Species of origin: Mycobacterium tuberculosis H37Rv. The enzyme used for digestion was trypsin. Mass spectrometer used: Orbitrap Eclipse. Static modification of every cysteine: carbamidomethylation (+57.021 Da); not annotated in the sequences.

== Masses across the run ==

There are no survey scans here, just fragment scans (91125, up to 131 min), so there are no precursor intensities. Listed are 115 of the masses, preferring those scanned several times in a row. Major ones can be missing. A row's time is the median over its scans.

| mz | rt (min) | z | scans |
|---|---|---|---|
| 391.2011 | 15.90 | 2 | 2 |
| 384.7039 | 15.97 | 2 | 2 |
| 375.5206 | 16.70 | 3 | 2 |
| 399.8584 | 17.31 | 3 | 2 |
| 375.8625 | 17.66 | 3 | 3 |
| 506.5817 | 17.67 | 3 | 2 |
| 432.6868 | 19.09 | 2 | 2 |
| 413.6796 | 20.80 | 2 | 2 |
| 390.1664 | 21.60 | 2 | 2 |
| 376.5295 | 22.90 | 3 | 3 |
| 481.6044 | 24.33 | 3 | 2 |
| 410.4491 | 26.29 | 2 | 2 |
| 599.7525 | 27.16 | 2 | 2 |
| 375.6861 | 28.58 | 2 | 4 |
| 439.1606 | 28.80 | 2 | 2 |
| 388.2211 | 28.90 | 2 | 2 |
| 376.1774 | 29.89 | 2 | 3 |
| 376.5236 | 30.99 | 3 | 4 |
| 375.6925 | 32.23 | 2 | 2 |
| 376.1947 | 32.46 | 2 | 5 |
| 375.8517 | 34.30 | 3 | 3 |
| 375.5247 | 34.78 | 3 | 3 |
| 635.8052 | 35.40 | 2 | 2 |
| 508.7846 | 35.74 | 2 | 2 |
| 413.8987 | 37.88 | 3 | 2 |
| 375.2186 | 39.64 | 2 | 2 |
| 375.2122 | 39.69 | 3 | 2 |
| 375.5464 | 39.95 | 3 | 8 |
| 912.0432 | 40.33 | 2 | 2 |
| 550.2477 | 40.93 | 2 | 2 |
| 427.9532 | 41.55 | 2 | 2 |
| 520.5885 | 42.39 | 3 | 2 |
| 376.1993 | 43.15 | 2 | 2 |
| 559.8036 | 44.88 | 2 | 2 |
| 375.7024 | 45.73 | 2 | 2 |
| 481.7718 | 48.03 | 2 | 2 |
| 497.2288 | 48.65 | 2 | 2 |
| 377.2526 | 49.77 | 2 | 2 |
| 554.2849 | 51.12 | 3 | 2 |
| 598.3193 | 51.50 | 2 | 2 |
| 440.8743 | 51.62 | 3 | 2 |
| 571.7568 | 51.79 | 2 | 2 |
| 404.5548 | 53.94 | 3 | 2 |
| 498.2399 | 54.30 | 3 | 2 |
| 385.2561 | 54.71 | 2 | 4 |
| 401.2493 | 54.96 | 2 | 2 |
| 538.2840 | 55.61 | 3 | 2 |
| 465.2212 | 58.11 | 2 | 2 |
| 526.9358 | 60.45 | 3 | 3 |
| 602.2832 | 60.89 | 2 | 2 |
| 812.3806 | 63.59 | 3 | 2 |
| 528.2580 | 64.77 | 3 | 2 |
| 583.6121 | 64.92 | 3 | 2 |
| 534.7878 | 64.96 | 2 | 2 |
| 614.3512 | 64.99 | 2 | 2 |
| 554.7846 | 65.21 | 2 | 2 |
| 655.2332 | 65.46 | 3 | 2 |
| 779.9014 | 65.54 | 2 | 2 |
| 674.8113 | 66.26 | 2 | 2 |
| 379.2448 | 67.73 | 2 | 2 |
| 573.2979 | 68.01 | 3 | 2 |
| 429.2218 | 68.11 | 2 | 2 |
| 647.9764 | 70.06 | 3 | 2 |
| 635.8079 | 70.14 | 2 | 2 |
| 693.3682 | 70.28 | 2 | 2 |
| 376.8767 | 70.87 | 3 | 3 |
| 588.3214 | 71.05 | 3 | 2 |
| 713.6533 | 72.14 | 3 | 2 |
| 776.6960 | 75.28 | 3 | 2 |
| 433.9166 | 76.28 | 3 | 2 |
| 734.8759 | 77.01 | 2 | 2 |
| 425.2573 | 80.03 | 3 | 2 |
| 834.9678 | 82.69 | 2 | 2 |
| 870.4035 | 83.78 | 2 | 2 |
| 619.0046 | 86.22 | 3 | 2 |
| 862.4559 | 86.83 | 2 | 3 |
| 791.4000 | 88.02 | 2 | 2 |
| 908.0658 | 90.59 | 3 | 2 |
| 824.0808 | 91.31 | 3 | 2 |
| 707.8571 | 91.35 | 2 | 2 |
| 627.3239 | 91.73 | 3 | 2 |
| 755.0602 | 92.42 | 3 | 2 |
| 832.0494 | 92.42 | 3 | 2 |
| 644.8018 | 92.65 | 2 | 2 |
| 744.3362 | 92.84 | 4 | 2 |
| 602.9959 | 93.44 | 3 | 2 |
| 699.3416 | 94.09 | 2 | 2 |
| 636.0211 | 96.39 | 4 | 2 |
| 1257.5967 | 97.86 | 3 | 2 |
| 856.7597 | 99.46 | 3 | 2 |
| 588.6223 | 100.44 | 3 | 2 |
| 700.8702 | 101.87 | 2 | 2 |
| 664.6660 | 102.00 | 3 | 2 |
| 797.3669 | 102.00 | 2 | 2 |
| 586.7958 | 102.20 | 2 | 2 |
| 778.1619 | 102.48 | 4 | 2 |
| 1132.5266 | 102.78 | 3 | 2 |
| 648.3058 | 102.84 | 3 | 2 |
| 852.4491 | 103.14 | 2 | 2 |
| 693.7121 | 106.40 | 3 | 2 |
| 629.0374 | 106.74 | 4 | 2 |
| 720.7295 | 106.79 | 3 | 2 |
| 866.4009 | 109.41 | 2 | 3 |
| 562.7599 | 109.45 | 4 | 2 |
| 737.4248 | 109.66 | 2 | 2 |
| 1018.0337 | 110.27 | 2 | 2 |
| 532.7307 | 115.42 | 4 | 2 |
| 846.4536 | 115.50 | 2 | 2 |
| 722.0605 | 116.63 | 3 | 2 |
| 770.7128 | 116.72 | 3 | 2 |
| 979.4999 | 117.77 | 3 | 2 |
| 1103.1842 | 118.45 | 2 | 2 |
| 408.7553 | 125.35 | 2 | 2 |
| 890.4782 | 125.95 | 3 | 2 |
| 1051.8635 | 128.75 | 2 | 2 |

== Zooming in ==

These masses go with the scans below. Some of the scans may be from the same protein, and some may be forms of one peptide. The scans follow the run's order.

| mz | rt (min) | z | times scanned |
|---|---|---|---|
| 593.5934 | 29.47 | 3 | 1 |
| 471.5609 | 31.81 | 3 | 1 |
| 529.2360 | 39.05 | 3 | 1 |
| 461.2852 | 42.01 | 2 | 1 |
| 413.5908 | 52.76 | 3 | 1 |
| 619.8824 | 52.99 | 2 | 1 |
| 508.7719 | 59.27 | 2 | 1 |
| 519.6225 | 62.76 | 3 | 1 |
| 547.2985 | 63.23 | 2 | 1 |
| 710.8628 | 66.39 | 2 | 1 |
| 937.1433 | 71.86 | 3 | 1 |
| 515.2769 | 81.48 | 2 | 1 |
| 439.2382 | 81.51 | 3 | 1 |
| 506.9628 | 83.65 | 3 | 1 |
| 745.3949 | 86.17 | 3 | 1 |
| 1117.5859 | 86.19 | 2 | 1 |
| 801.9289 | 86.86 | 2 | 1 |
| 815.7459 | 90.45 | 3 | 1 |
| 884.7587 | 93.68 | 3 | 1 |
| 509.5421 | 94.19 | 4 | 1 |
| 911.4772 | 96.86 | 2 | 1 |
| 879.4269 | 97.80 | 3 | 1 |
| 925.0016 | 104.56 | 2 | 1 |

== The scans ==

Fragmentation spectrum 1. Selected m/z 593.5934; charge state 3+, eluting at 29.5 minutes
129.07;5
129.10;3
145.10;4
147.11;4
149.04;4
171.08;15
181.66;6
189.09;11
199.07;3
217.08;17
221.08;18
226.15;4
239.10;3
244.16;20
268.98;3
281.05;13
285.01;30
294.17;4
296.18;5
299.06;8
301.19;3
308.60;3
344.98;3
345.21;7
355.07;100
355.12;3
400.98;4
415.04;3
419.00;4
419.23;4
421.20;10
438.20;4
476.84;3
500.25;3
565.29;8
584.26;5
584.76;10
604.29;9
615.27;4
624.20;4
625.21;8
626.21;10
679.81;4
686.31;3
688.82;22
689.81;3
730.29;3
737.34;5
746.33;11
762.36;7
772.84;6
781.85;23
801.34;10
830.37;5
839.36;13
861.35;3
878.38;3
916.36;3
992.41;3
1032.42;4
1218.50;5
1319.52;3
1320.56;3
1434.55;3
First choice: TDADERVDDGTGSDTPK (very strong)
From: DUF3039 domain-containing protein (Rv2708c, I6X562)
Peaks accounted for: y1-H2O+ at 129.10, y1+ at 147.11, a2+ at 189.09, b2-H2O+ at 199.07, b2+ at 217.08, y2-H2O+ at 226.15, y2+ at 244.16, y3+ at 345.21, internal DERV at 500.25, y6+ at 604.29, y13-H2O++ at 679.81, y13++ at 688.82, y14++ at 746.33, y8+ at 762.36, y15-H2O++ at 772.84, y15++ at 781.85, y16++ at 839.36, y10+ at 992.41, b13+ at 1319.52, b14+ at 1434.55

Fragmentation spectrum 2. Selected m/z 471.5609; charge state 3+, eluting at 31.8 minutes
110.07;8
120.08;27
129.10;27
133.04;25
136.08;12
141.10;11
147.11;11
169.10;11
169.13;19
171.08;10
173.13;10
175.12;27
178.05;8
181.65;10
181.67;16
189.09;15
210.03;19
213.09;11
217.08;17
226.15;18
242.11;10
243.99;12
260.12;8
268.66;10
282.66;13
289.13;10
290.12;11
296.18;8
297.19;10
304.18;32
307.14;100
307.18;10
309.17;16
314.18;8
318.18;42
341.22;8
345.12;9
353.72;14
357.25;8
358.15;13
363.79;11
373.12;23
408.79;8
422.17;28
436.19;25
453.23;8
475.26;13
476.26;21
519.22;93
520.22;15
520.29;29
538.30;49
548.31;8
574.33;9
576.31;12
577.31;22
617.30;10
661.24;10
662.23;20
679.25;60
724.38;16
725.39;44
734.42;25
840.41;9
First choice: APKPGSPVCPDCK (very strong)
From: DUF3039 domain-containing protein (Rv2708c, I6X562)
Peaks accounted for: y1-H2O+ at 129.10, immonium C(cam) at 133.04, a2+ at 141.10, y1+ at 147.11, b2+ at 169.10, internal PD at 213.09, internal PK at 226.15, internal PGS at 242.11, y4++ at 260.12, y2-H2O+ at 289.13, y2-NH3+ at 290.12, b3+ at 297.19, y2+ at 307.14, b7-H2O++ at 309.17, b7++ at 318.18, internal CPD at 373.12, y3+ at 422.17, y4+ at 519.22, b6-H2O+ at 520.29, b6+ at 538.30, y5-H2O+ at 661.24, y5-NH3+ at 662.23, y5+ at 679.25, b8+ at 734.42

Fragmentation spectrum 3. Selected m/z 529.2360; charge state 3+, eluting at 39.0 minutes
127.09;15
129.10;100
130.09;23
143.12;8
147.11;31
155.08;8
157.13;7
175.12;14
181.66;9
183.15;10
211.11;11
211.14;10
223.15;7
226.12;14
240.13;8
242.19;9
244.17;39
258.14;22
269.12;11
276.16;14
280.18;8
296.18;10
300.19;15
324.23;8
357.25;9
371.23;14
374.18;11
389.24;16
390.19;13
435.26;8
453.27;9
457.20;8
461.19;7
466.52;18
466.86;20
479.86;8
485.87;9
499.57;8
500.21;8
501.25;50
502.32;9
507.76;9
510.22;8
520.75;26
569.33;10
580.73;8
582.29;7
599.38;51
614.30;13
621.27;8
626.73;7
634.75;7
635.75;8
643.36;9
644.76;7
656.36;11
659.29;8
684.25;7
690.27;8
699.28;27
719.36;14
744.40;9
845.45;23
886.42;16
First choice: unknown

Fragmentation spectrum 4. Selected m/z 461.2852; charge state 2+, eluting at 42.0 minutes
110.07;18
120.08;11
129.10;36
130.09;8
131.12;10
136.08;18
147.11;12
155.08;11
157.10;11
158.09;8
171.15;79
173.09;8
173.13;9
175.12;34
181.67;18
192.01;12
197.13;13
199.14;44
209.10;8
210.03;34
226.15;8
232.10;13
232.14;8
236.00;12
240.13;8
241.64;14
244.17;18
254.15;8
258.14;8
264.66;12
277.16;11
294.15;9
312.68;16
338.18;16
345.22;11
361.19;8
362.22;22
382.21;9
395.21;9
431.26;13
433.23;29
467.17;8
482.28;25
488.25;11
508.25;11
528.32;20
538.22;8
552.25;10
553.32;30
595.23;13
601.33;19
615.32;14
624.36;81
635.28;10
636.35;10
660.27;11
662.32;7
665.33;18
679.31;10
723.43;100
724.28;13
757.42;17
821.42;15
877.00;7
First choice: VVVAAHLGR (very strong)
From: Phosphoglycerate kinase (pgk, P9WID1)
Peaks accounted for: immonium H at 110.07, y1-NH3+ at 158.09, a2+ at 171.15, y1+ at 175.12, b2+ at 199.14, internal AH at 209.10, y2+ at 232.14, y4++ at 241.64, y5++ at 277.16, y6++ at 312.68, y3+ at 345.22, y7++ at 362.22, y4+ at 482.28, y5+ at 553.32, y6+ at 624.36, y7+ at 723.43

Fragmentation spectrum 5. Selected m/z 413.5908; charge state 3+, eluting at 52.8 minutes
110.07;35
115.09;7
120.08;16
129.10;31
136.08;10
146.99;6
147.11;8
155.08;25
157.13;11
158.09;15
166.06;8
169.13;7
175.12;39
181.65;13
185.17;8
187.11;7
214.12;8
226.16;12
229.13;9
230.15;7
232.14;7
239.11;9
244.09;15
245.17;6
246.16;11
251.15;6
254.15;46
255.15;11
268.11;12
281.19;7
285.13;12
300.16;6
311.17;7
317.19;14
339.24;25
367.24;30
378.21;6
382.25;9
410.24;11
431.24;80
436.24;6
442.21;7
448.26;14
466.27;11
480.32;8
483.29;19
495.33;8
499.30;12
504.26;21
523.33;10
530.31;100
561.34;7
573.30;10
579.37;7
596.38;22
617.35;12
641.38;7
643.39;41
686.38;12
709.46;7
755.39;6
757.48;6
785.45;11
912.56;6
First choice: TKPGVIIVNAAR (very strong)
From: D-3-phosphoglycerate dehydrogenase (serA, P9WNX3)
Peaks accounted for: y1-NH3+ at 158.09, y1+ at 175.12, y2-NH3+ at 229.13, b2+ at 230.15, y2+ at 246.16, internal PGV at 254.15, y3+ at 317.19, internal PGVI at 367.24, internal KPGV at 382.25, y4+ at 431.24, b5-NH3+ at 466.27, internal PGVII at 480.32, b5+ at 483.29, y5+ at 530.31, b6+ at 596.38, y6+ at 643.39, b7+ at 709.46, y9+ at 912.56
Probably co-isolated: LGADVVLHSTTK/3 at m/z 414.23, with y1+ at 147.11, y4+ at 436.24, y5+ at 573.30, y6+ at 686.38, y7+ at 785.45

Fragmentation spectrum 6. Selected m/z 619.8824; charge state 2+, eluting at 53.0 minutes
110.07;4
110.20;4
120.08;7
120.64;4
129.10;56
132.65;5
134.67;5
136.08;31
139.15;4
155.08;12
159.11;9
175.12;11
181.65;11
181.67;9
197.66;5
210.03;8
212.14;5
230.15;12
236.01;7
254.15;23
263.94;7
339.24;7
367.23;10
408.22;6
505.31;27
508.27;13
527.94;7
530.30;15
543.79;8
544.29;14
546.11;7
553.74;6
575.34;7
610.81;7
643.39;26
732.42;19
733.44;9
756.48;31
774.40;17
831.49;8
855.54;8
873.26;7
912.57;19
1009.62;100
Same neutral mass as scan 5, in a different charge state and at about the same time. Recurring here: that scan's b2+, y1+, y5+, y6+ and y9+.
First choice: TKPGVIIVNAAR (very strong)
From: D-3-phosphoglycerate dehydrogenase (serA, P9WNX3)
Peaks accounted for: internal PG at 155.08, y1+ at 175.12, b2-H2O+ at 212.14, b2+ at 230.15, internal PGV at 254.15, internal PGVI at 367.23, y10++ at 505.31, y5+ at 530.30, y6+ at 643.39, y7+ at 756.48, y8+ at 855.54, y9+ at 912.57, y10+ at 1009.62

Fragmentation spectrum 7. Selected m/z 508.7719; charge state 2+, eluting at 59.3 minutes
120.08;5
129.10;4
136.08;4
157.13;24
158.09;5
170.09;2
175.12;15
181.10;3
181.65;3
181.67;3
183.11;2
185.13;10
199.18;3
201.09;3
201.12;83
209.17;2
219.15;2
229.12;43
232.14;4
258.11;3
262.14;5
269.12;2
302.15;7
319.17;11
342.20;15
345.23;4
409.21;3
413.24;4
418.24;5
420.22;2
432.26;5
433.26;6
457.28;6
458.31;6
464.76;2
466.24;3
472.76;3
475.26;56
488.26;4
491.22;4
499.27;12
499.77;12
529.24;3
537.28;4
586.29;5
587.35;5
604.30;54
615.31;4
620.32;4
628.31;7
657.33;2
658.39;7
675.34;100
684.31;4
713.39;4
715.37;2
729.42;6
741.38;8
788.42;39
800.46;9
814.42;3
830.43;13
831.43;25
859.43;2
First choice: DLLAEGVSGR (very strong)
From: Phosphoglycerate kinase (pgk, P9WID1)
Peaks accounted for: internal LA-CO at 157.13, y1-NH3+ at 158.09, y1+ at 175.12, internal LA at 185.13, internal AE at 201.09, a2+ at 201.12, b2+ at 229.12, y2+ at 232.14, internal AEG at 258.11, y3-NH3+ at 302.15, y3+ at 319.17, b3+ at 342.20, b4+ at 413.24, y4+ at 418.24, y5+ at 475.26, precursor-H2O++ at 499.77, y6-H2O+ at 586.29, y6+ at 604.30, y7-H2O+ at 657.33, y7+ at 675.34, y8+ at 788.42

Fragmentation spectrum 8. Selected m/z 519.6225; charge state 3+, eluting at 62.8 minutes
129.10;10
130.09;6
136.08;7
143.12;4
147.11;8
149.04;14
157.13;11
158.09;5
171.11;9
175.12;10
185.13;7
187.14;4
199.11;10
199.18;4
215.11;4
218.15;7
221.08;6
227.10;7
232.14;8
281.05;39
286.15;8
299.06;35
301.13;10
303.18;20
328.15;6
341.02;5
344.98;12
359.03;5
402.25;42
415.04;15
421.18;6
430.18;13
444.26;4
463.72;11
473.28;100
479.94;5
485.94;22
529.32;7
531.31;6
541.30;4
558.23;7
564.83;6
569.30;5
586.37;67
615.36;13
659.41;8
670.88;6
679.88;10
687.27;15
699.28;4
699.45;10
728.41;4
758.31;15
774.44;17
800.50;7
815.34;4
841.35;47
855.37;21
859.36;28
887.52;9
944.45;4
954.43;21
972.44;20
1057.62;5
First choice: TPETAGLIDKEALAK (very strong)
From: D-3-phosphoglycerate dehydrogenase (serA, P9WNX3)
Peaks accounted for: y1-H2O+ at 129.10, y1-NH3+ at 130.09, y1+ at 147.11, a2+ at 171.11, b2+ at 199.11, y2+ at 218.15, b3+ at 328.15, y8++ at 444.26, y14+++ at 485.94, y10++ at 529.32, y5+ at 531.31, y11++ at 564.83, b11-H2O++ at 569.30, y12++ at 615.36, y6+ at 659.41, y13-H2O++ at 670.88, y13++ at 679.88, y14++ at 728.41, y7+ at 774.44, y8+ at 887.52, y10+ at 1057.62
Probably co-isolated: YHEQEATIIAVAGR/3 at m/z 519.94, with y1+ at 175.12, y2+ at 232.14, b2+ at 301.13, y3+ at 303.18, y4+ at 402.25, y5+ at 473.28, b4+ at 558.23, y6+ at 586.37, b5+ at 687.27, y7+ at 699.45, b6+ at 758.31, y8+ at 800.50, b7+ at 859.36, b8+ at 972.44

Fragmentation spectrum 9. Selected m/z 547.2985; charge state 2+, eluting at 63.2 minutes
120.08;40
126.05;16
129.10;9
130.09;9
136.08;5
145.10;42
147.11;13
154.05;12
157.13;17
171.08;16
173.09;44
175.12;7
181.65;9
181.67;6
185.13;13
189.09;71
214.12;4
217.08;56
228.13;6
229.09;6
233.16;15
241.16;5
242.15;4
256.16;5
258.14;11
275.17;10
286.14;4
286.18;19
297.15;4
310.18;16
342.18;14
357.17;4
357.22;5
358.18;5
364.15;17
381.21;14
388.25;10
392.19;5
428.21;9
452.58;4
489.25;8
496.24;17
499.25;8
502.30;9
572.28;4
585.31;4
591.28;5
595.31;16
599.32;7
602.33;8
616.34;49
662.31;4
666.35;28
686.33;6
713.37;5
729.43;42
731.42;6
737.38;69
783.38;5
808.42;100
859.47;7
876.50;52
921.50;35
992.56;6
First choice: TAIAAAVDAYK (very strong)
From: D-3-phosphoglycerate dehydrogenase (serA, P9WNX3)
Peaks accounted for: y1-H2O+ at 129.10, y1-NH3+ at 130.09, immonium Y at 136.08, a2+ at 145.10, y1+ at 147.11, internal AI-CO at 157.13, b2+ at 173.09, internal AI at 185.13, internal AAA at 214.12, internal AAV at 242.15, internal AIA at 256.16, b3+ at 286.18, y2+ at 310.18, internal AAVD at 357.17, b4+ at 357.22, y3+ at 381.21, y4+ at 496.24, y5+ at 595.31, y6+ at 666.35, b8+ at 713.37, y7+ at 737.38, y8+ at 808.42, y9+ at 921.50
Probably co-isolated: SEFLNNLQK/2 at m/z 546.79, with b2+ at 217.08, y2+ at 275.17, b3+ at 364.15, y3+ at 388.25, y4+ at 502.30, b5+ at 591.28, y5+ at 616.34, y6+ at 729.43, y7+ at 876.50

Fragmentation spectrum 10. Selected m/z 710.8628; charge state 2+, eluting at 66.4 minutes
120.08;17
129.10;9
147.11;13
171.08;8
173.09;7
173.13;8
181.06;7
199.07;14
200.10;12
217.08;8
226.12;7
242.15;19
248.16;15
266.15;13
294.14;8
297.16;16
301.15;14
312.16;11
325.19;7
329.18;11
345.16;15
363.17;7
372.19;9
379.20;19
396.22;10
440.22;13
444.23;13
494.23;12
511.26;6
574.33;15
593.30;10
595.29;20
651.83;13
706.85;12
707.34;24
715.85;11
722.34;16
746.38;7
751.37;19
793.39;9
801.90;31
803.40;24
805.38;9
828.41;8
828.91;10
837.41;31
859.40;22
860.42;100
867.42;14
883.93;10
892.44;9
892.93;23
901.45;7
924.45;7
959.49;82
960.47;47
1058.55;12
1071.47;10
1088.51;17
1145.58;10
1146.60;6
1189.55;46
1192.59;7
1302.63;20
First choice: GAFSVVGGGDSAAAVR (strong)
From: Phosphoglycerate kinase (pgk, P9WID1)
Peaks accounted for: immonium F at 120.08, internal AAV at 242.15, internal SAAA at 301.15, b4-H2O+ at 345.16, b4+ at 363.17, b5-H2O+ at 444.23, y6+ at 574.33, y8+ at 746.38, y9+ at 803.40, y10+ at 860.42, y11+ at 959.49, y12+ at 1058.55, y13+ at 1145.58

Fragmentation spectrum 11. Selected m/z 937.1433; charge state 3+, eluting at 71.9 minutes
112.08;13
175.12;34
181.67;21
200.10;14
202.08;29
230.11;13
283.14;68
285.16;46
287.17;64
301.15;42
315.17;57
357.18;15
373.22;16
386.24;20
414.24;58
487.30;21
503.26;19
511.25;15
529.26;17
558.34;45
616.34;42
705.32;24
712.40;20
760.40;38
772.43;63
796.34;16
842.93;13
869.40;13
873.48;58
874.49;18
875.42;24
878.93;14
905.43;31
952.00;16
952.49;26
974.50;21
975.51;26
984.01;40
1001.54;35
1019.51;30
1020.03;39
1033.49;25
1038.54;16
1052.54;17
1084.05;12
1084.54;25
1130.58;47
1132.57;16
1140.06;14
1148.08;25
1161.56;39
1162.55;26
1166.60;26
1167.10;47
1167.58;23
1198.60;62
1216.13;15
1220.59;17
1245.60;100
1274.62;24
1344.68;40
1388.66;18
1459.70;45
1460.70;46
First choice: SGGIVTQEAPIHVSNVM(ox)VVDSDGKPTR (very strong)
From: Large ribosomal subunit protein uL24 (rplX, P9WHB7)
Peaks accounted for: y1+ at 175.12, b3+ at 202.08, a4+ at 287.17, b4+ at 315.17, y3+ at 373.22, b5+ at 414.24, y5+ at 558.34, y7+ at 760.40, y8+ at 875.42, y16++ at 878.93, y9+ at 974.50, y18-NH3++ at 975.51, y18++ at 984.01, y19++ at 1019.51, y20++ at 1084.05, y20++ iso1 at 1084.54, y21++ at 1148.08, y22-CH4SO++ at 1166.60, y22-CH4SO++ iso1 at 1167.10, y22++ at 1198.60, y11+ at 1220.59
Probably co-isolated: ATQIDVDEQTGVEQLAR/2 at m/z 936.97, with b3+ at 301.15, y4+ at 487.30, b5+ at 529.26, y5+ at 616.34, y7+ at 772.43, y8+ at 873.48, y9+ at 1001.54, y10+ at 1130.58, y11+ at 1245.60, y12+ at 1344.68, y13+ at 1459.70

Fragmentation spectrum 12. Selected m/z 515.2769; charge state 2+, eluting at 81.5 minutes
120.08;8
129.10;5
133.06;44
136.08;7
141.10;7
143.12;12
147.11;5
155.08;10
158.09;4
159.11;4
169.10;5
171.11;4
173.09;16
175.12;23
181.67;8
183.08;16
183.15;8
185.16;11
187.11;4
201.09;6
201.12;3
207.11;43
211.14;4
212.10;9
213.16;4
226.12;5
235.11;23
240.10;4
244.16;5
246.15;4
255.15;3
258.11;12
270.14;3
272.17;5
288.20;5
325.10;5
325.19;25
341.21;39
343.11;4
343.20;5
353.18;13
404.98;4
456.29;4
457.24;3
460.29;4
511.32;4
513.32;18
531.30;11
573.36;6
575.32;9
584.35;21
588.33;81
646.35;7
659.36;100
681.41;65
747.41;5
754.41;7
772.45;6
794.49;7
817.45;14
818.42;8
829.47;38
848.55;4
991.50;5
First choice: EAGLAGGWLR (very strong)
From: Uncharacterized protein Rv1276c (Rv1276c, P9WGF9)
Peaks accounted for: y1-NH3+ at 158.09, a2+ at 173.09, y1+ at 175.12, b2-H2O+ at 183.08, b2+ at 201.09, b3-H2O+ at 240.10, b3+ at 258.11, y2+ at 288.20, b4-H2O+ at 353.18, y4+ at 531.30, y5+ at 588.33, y6+ at 659.36, y7+ at 772.45, y8+ at 829.47

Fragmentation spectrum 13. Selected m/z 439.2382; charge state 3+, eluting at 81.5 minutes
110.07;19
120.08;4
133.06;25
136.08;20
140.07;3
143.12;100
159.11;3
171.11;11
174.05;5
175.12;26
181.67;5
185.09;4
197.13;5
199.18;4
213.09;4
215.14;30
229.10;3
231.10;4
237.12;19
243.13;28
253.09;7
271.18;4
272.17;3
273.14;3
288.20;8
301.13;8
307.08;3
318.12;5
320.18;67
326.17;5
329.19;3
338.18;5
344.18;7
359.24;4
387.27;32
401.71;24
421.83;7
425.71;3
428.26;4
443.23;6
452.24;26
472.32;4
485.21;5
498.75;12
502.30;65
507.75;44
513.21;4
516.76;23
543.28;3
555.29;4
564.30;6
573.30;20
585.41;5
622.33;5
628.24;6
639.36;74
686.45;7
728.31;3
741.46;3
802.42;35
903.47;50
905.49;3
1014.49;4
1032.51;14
First choice: GLLETYHDVLR (very strong)
From: Phosphoglycerate kinase (pgk, P9WID1)
Peaks accounted for: immonium H at 110.07, immonium Y at 136.08, a2+ at 143.12, b2+ at 171.11, y1+ at 175.12, internal ET-H2O at 213.09, internal LE-CO at 215.14, internal ET at 231.10, internal LE at 243.13, internal HD at 253.09, y2-NH3+ at 271.18, internal YH-CO at 273.14, y2+ at 288.20, internal YH at 301.13, y5++ at 320.18, internal LET-H2O at 326.17, internal LET at 344.18, y3+ at 387.27, y6++ at 401.71, y7-H2O++ at 443.23, y7++ at 452.24, y4+ at 502.30, y8-H2O++ at 507.75, y8++ at 516.76, y9++ at 573.30, y5-NH3+ at 622.33, y5+ at 639.36, y6+ at 802.42, y7+ at 903.47, y8+ at 1032.51

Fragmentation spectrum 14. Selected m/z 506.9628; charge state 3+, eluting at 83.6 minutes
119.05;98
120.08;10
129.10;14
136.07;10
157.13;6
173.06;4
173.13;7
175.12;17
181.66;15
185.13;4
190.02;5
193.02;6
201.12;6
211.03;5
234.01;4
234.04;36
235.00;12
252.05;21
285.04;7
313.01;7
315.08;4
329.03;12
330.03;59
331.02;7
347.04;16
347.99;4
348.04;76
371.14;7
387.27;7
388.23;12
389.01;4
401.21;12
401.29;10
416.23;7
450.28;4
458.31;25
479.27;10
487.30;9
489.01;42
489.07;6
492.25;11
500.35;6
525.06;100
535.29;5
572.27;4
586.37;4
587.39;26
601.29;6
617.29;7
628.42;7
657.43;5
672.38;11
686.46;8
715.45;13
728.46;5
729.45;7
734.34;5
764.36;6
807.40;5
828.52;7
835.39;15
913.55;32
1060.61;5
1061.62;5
First choice: ISEKFPTSGIAVLR selected as M+1 (very strong)
From: Uncharacterized protein Rv1276c (Rv1276c, P9WGF9)
Peaks accounted for: immonium F at 120.08, a2+ at 173.13, y1+ at 175.12, b2+ at 201.12, y3+ at 387.27, y4+ at 458.31, y6+ at 628.42, b13++ at 672.38, y7+ at 715.45, y9+ at 913.55, y10+ at 1060.61, y10+ iso1 at 1061.62

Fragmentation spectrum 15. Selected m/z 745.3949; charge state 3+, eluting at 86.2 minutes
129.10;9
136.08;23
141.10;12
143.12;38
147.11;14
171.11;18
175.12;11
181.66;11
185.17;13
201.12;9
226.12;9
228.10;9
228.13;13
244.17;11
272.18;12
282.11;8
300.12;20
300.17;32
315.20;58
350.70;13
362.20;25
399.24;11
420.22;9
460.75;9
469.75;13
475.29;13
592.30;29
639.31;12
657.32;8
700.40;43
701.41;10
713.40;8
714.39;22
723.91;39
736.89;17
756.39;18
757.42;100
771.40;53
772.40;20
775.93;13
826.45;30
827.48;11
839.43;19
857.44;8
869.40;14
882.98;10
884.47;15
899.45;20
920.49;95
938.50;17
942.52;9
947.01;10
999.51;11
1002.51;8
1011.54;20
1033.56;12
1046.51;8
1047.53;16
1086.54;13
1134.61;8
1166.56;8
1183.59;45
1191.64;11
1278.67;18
First choice: AVGADGSVVTVSGTLYGPQLSQK (very strong)
From: D-3-phosphoglycerate dehydrogenase (serA, P9WNX3)
Peaks accounted for: y1-H2O+ at 129.10, immonium Y at 136.08, a2+ at 143.12, y1+ at 147.11, b2+ at 171.11, internal VT at 201.12, internal PQ at 226.12, b3+ at 228.13, y6++ at 350.70, y3+ at 362.20, y8++ at 460.75, y4+ at 475.29, b8-H2O+ at 639.31, b8+ at 657.32, y6+ at 700.40, b9+ at 756.39, y7+ at 757.42, b10-H2O+ at 839.43, b10+ at 857.44, y8+ at 920.49, b11-H2O+ at 938.50, y9+ at 1033.56, y10+ at 1134.61, b14-H2O+ at 1183.59, y11+ at 1191.64, y12+ at 1278.67

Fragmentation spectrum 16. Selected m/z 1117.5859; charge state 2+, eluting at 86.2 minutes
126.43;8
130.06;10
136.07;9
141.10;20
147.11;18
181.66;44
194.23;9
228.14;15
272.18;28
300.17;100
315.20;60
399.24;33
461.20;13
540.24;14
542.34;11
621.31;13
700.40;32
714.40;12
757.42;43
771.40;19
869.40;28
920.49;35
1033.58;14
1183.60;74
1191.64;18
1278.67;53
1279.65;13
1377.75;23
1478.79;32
Same neutral mass as scan 15, in a different charge state and at about the same time. Shared peaks include scan 15's b3+, y1+, y6+, y7+, y8+, y9+, y11+ and y12+.
First choice: AVGADGSVVTVSGTLYGPQLSQK (strong)
From: D-3-phosphoglycerate dehydrogenase (serA, P9WNX3)
Peaks accounted for: immonium Y at 136.07, y1+ at 147.11, b3+ at 228.14, b7-H2O+ at 540.24, y6+ at 700.40, y7+ at 757.42, y8+ at 920.49, y9+ at 1033.58, b14-H2O+ at 1183.60, y11+ at 1191.64, y12+ at 1278.67, y13+ at 1377.75, y14+ at 1478.79

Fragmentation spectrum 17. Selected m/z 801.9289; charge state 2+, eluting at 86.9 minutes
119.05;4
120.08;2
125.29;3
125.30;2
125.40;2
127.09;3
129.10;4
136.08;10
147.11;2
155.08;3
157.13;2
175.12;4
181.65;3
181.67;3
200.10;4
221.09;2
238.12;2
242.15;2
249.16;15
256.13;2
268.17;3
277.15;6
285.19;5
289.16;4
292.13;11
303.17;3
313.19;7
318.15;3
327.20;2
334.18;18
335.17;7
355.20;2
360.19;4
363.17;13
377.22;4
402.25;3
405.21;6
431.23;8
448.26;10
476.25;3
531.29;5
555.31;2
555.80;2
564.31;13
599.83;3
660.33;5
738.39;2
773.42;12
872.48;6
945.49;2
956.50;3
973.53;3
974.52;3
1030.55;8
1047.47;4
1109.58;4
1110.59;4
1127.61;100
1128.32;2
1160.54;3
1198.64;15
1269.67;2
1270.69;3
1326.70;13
First choice: LYGAAPGTVIEEINR (very strong)
From: Uncharacterized protein Rv1276c (Rv1276c, P9WGF9)
Peaks accounted for: internal PG-CO at 127.09, immonium Y at 136.08, internal PG at 155.08, y1+ at 175.12, internal GAA at 200.10, internal YG at 221.09, internal PGT-H2O at 238.12, a2+ at 249.16, internal PGT at 256.13, b2+ at 277.15, y2+ at 289.16, internal YGA at 292.13, b3+ at 334.18, internal PGTV at 355.20, internal YGAA at 363.17, a4+ at 377.22, y3+ at 402.25, b4+ at 405.21, a5+ at 448.26, b5+ at 476.25, y4+ at 531.29, y10-H2O++ at 555.31, y10-H2O++ iso1 at 555.80, y10++ at 564.31, y11++ at 599.83, y5+ at 660.33, y6+ at 773.42, y7+ at 872.48, y8-NH3+ at 956.50, y8+ at 973.53, y9+ at 1030.55, y10-NH3+ at 1110.59, y10+ at 1127.61, y11+ at 1198.64, y13+ at 1326.70

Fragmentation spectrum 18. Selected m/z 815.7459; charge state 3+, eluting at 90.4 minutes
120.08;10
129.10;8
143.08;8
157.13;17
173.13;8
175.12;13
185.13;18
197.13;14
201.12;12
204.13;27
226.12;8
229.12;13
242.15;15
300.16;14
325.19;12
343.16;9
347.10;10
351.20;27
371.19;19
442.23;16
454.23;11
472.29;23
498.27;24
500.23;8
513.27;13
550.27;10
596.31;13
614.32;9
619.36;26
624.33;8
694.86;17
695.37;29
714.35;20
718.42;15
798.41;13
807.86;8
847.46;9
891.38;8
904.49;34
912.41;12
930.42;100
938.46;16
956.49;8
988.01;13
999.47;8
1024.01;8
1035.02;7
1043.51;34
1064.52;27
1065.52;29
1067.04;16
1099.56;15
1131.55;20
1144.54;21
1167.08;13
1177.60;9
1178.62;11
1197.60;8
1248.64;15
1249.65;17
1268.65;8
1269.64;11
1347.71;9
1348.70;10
First choice: IAESAVM(ox)GSHVVALCGEVFPVTR (very strong)
From: DUF3039 domain-containing protein (Rv2708c, I6X562)
Peaks accounted for: immonium F at 120.08, a2+ at 157.13, y1+ at 175.12, b2+ at 185.13, internal CGE at 347.10, y6-NH3++ at 351.20, b5-H2O+ at 454.23, y4+ at 472.29, b10++ at 500.23, y5+ at 619.36, y6+ at 718.42, y7+ at 847.46, y8+ at 904.49, b10+ at 999.47, y9+ at 1064.52, y9+ iso1 at 1065.52, y10+ at 1177.60, b12+ at 1197.60, y11+ at 1248.64, y11+ iso1 at 1249.65, b13+ at 1268.65, y12+ at 1347.71
Probably co-isolated: AAVEAATVTDSDGNTIDTSEFFGK/3 at m/z 816.05, with b2+ at 143.08, y2+ at 204.13, b3+ at 242.15, b4+ at 371.19, b5+ at 442.23, y4+ at 498.27, b6+ at 513.27, b7+ at 614.32, y6+ at 714.35, y8+ at 930.42, y9+ at 1043.51, y10+ at 1144.54

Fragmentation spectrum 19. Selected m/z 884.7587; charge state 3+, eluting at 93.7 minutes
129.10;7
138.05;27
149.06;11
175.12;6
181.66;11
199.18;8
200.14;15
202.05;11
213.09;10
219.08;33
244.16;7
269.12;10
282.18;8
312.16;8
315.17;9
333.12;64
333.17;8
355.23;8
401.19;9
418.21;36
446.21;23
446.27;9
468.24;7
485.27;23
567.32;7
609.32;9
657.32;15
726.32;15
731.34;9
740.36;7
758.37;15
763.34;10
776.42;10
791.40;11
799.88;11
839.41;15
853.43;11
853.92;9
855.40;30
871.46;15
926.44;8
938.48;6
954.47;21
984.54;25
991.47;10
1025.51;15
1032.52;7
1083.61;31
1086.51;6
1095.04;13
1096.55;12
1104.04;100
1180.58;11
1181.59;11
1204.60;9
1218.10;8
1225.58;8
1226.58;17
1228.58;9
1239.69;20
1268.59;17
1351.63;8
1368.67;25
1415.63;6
First choice: AM(ox)NIPEGAFSHISTGGGASLEYLEGK (strong)
From: Phosphoglycerate kinase (pgk, P9WID1)
Peaks accounted for: y1-H2O+ at 129.10, b2+ at 219.08, b3-CH4SO+ at 269.12, y3-H2O+ at 315.17, b3+ at 333.12, a4+ at 418.21, b4+ at 446.21, y4+ at 446.27, y5+ at 609.32, y17++ at 853.43, y8+ at 938.48, y22-H2O++ at 1095.04, y22++ at 1104.04, y12+ at 1180.58, y12+ iso1 at 1181.59, y14-NH3+ at 1351.63, y14+ at 1368.67

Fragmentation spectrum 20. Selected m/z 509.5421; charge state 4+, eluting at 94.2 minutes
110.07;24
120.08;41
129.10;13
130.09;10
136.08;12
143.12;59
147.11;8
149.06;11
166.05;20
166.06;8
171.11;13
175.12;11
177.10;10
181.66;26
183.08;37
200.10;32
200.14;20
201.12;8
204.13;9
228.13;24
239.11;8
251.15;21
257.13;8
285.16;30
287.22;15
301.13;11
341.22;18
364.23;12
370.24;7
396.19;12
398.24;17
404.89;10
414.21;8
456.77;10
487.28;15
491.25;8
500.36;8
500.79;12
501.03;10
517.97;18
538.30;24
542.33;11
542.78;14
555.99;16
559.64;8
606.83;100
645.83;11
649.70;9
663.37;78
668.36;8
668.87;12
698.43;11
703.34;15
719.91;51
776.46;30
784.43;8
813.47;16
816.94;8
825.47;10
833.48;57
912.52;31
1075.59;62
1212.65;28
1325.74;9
First choice: AQGINLIIHYVDRPGALGK (very strong)
From: D-3-phosphoglycerate dehydrogenase (serA, P9WNX3)
Peaks accounted for: immonium H at 110.07, y1-H2O+ at 129.10, y1-NH3+ at 130.09, immonium Y at 136.08, internal GI-CO at 143.12, y1+ at 147.11, internal GI at 171.11, b2-NH3+ at 183.08, b2+ at 200.10, internal IN-CO at 200.14, y2+ at 204.13, internal IN at 228.13, b3-H2O+ at 239.11, internal IH at 251.15, b3+ at 257.13, internal GIN at 285.16, internal HY at 301.13, internal INL at 341.22, internal IIH at 364.23, y4-H2O+ at 370.24, internal GINL at 398.24, y11+++ at 404.89, y9++ at 456.77, y14+++ at 517.97, y10++ at 538.30, y6+ at 542.33, y15+++ at 555.99, y11++ at 606.83, y12++ at 663.37, y7+ at 698.43, y13++ at 719.91, y14++ at 776.46, y15++ at 833.48, y9+ at 912.52, y10+ at 1075.59, y11+ at 1212.65, y12+ at 1325.74

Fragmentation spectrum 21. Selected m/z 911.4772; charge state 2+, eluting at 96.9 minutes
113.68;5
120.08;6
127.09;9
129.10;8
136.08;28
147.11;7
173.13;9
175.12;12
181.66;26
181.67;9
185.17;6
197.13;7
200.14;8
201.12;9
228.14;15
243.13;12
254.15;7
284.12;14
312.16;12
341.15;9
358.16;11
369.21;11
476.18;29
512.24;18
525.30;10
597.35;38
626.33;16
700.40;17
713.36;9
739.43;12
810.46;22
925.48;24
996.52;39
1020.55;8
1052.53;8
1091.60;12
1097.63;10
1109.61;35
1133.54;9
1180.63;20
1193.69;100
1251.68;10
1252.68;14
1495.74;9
First choice: GGLVDEAALADAITGGHVR (very strong)
From: D-3-phosphoglycerate dehydrogenase (serA, P9WNX3)
Peaks accounted for: y1+ at 175.12, a3+ at 200.14, b3+ at 228.14, y5+ at 525.30, y6+ at 626.33, b8+ at 713.36, y7+ at 739.43, y8+ at 810.46, y9+ at 925.48, y10+ at 996.52, y11-H2O+ at 1091.60, y11+ at 1109.61, y12+ at 1180.63, y13+ at 1251.68, y13+ iso1 at 1252.68, y15+ at 1495.74

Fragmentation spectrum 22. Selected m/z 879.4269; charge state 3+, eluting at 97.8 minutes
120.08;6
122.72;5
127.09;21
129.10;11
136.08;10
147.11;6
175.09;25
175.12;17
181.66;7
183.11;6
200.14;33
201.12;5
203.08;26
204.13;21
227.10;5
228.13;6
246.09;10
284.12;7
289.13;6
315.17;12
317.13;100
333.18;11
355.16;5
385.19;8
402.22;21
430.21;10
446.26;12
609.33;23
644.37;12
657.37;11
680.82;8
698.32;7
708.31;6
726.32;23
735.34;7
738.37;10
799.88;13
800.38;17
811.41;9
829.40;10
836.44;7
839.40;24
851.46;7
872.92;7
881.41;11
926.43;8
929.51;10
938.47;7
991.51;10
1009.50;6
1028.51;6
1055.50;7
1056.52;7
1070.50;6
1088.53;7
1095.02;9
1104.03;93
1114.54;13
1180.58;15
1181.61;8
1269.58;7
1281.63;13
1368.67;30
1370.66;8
Compared with scan 19, this peptide measures about 16.00 Da lighter. Recurring here: scan 19's y4+, y5+, y8+, y12+, y14+ and y22++. Shifted by that mass: scan 19's b2+ to 203.08, b3+ to 317.13, b4+ to 430.21.
First choice: AMNIPEGAFSHISTGGGASLEYLEGK (very strong)
From: Phosphoglycerate kinase (pgk, P9WID1)
Peaks accounted for: immonium F at 120.08, y1-H2O+ at 129.10, immonium Y at 136.08, y1+ at 147.11, a2+ at 175.09, internal IS-H2O at 183.11, internal NI-CO at 200.14, internal IS at 201.12, b2+ at 203.08, y2+ at 204.13, internal PE at 227.10, internal NI at 228.13, internal MN at 246.09, internal PEG at 284.12, a3+ at 289.13, y3-H2O+ at 315.17, b3+ at 317.13, y3+ at 333.18, internal PEGA at 355.16, a4+ at 402.22, b4+ at 430.21, y4+ at 446.26, y5+ at 609.33, y6+ at 738.37, y7+ at 851.46, y8+ at 938.47, y9-H2O+ at 991.51, y21++ at 1055.50, y22-H2O++ at 1095.02, y22++ at 1104.03, y12+ at 1180.58, y13+ at 1281.63, y14+ at 1368.67

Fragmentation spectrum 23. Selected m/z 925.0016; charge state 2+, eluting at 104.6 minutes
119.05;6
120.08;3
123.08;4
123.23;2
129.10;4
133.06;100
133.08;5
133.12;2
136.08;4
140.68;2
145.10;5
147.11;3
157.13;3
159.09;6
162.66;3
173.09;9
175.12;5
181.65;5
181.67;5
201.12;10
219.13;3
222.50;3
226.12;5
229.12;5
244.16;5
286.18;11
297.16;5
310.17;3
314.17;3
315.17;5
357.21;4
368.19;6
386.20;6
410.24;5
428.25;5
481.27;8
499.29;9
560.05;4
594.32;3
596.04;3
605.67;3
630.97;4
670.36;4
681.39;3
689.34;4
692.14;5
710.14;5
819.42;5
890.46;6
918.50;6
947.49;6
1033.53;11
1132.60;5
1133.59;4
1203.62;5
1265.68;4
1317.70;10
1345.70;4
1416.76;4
Relative to scan 9, the neutral mass is about 755.41 Da heavier. The peaks in common include that scan's b2+, b3+ and b4+.
First choice: TAIAAAVDAYKLEVVDLS (very strong)
From: D-3-phosphoglycerate dehydrogenase (serA, P9WNX3)
Peaks accounted for: immonium Y at 136.08, a2+ at 145.10, b2+ at 173.09, y2-H2O+ at 201.12, y2+ at 219.13, b3+ at 286.18, internal VVD at 314.17, b4+ at 357.21, b5-H2O+ at 410.24, b5+ at 428.25, b6-H2O+ at 481.27, b6+ at 499.29, b10+ at 947.49, b13+ at 1317.70, b14+ at 1416.76

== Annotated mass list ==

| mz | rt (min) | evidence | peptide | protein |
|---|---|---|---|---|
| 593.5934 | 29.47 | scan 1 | TDADERVDDGTGSDTPK | DUF3039 domain-containing protein (I6X562) |
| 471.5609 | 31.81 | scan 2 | APKPGSPVCPDCK | DUF3039 domain-containing protein (I6X562) |
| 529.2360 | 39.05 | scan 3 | unknown | - |
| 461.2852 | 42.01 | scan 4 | VVVAAHLGR | pgk |
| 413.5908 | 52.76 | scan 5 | TKPGVIIVNAAR | serA |
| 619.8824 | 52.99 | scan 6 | TKPGVIIVNAAR | serA |
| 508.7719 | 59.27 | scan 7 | DLLAEGVSGR | pgk |
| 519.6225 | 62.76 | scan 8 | TPETAGLIDKEALAK | serA |
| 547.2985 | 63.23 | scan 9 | TAIAAAVDAYK | serA |
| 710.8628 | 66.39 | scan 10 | GAFSVVGGGDSAAAVR | pgk |
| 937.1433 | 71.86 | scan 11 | SGGIVTQEAPIHVSNVM(ox)VVDSDGKPTR | rplX |
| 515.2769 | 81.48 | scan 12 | EAGLAGGWLR | Rv1276c |
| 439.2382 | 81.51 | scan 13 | GLLETYHDVLR | pgk |
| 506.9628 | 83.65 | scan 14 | ISEKFPTSGIAVLR selected as M+1 | Rv1276c |
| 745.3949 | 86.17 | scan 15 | AVGADGSVVTVSGTLYGPQLSQK | serA |
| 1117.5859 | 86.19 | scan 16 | AVGADGSVVTVSGTLYGPQLSQK | serA |
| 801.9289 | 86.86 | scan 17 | LYGAAPGTVIEEINR | Rv1276c |
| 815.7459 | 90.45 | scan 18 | IAESAVM(ox)GSHVVALCGEVFPVTR | DUF3039 domain-containing protein (I6X562) |
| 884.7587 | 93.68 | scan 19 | AM(ox)NIPEGAFSHISTGGGASLEYLEGK | pgk |
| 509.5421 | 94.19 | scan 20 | AQGINLIIHYVDRPGALGK | serA |
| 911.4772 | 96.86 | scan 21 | GGLVDEAALADAITGGHVR | serA |
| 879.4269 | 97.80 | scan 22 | AMNIPEGAFSHISTGGGASLEYLEGK | pgk |
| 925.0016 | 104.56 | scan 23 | TAIAAAVDAYKLEVVDLS | serA |

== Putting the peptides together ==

- Scans 1, 2 and 18: 3 peptides of DUF3039 domain-containing protein (Rv2708c, I6X562). These scans cover residues 12-28 and 38-73 of its 82 residues.
- Scans 4, 7, 10, 13, 19 and 22: 5 peptides of Phosphoglycerate kinase (pgk, P9WID1). These scans cover residues 8-17, 58-66, 259-269 and 353-394 of its 412 residues.
- Scans 5, 6, 8, 9, 15, 16, 20, 21 and 23: 7 peptides of D-3-phosphoglycerate dehydrogenase (serA, P9WNX3). These scans cover residues 206-251, 416-438, 451-469 and 511-528 of its 528 residues.
- Scans 12, 14 and 17: 3 peptides of Uncharacterized protein Rv1276c (Rv1276c, P9WGF9). These scans cover residues 26-35, 71-85 and 123-136 of its 158 residues.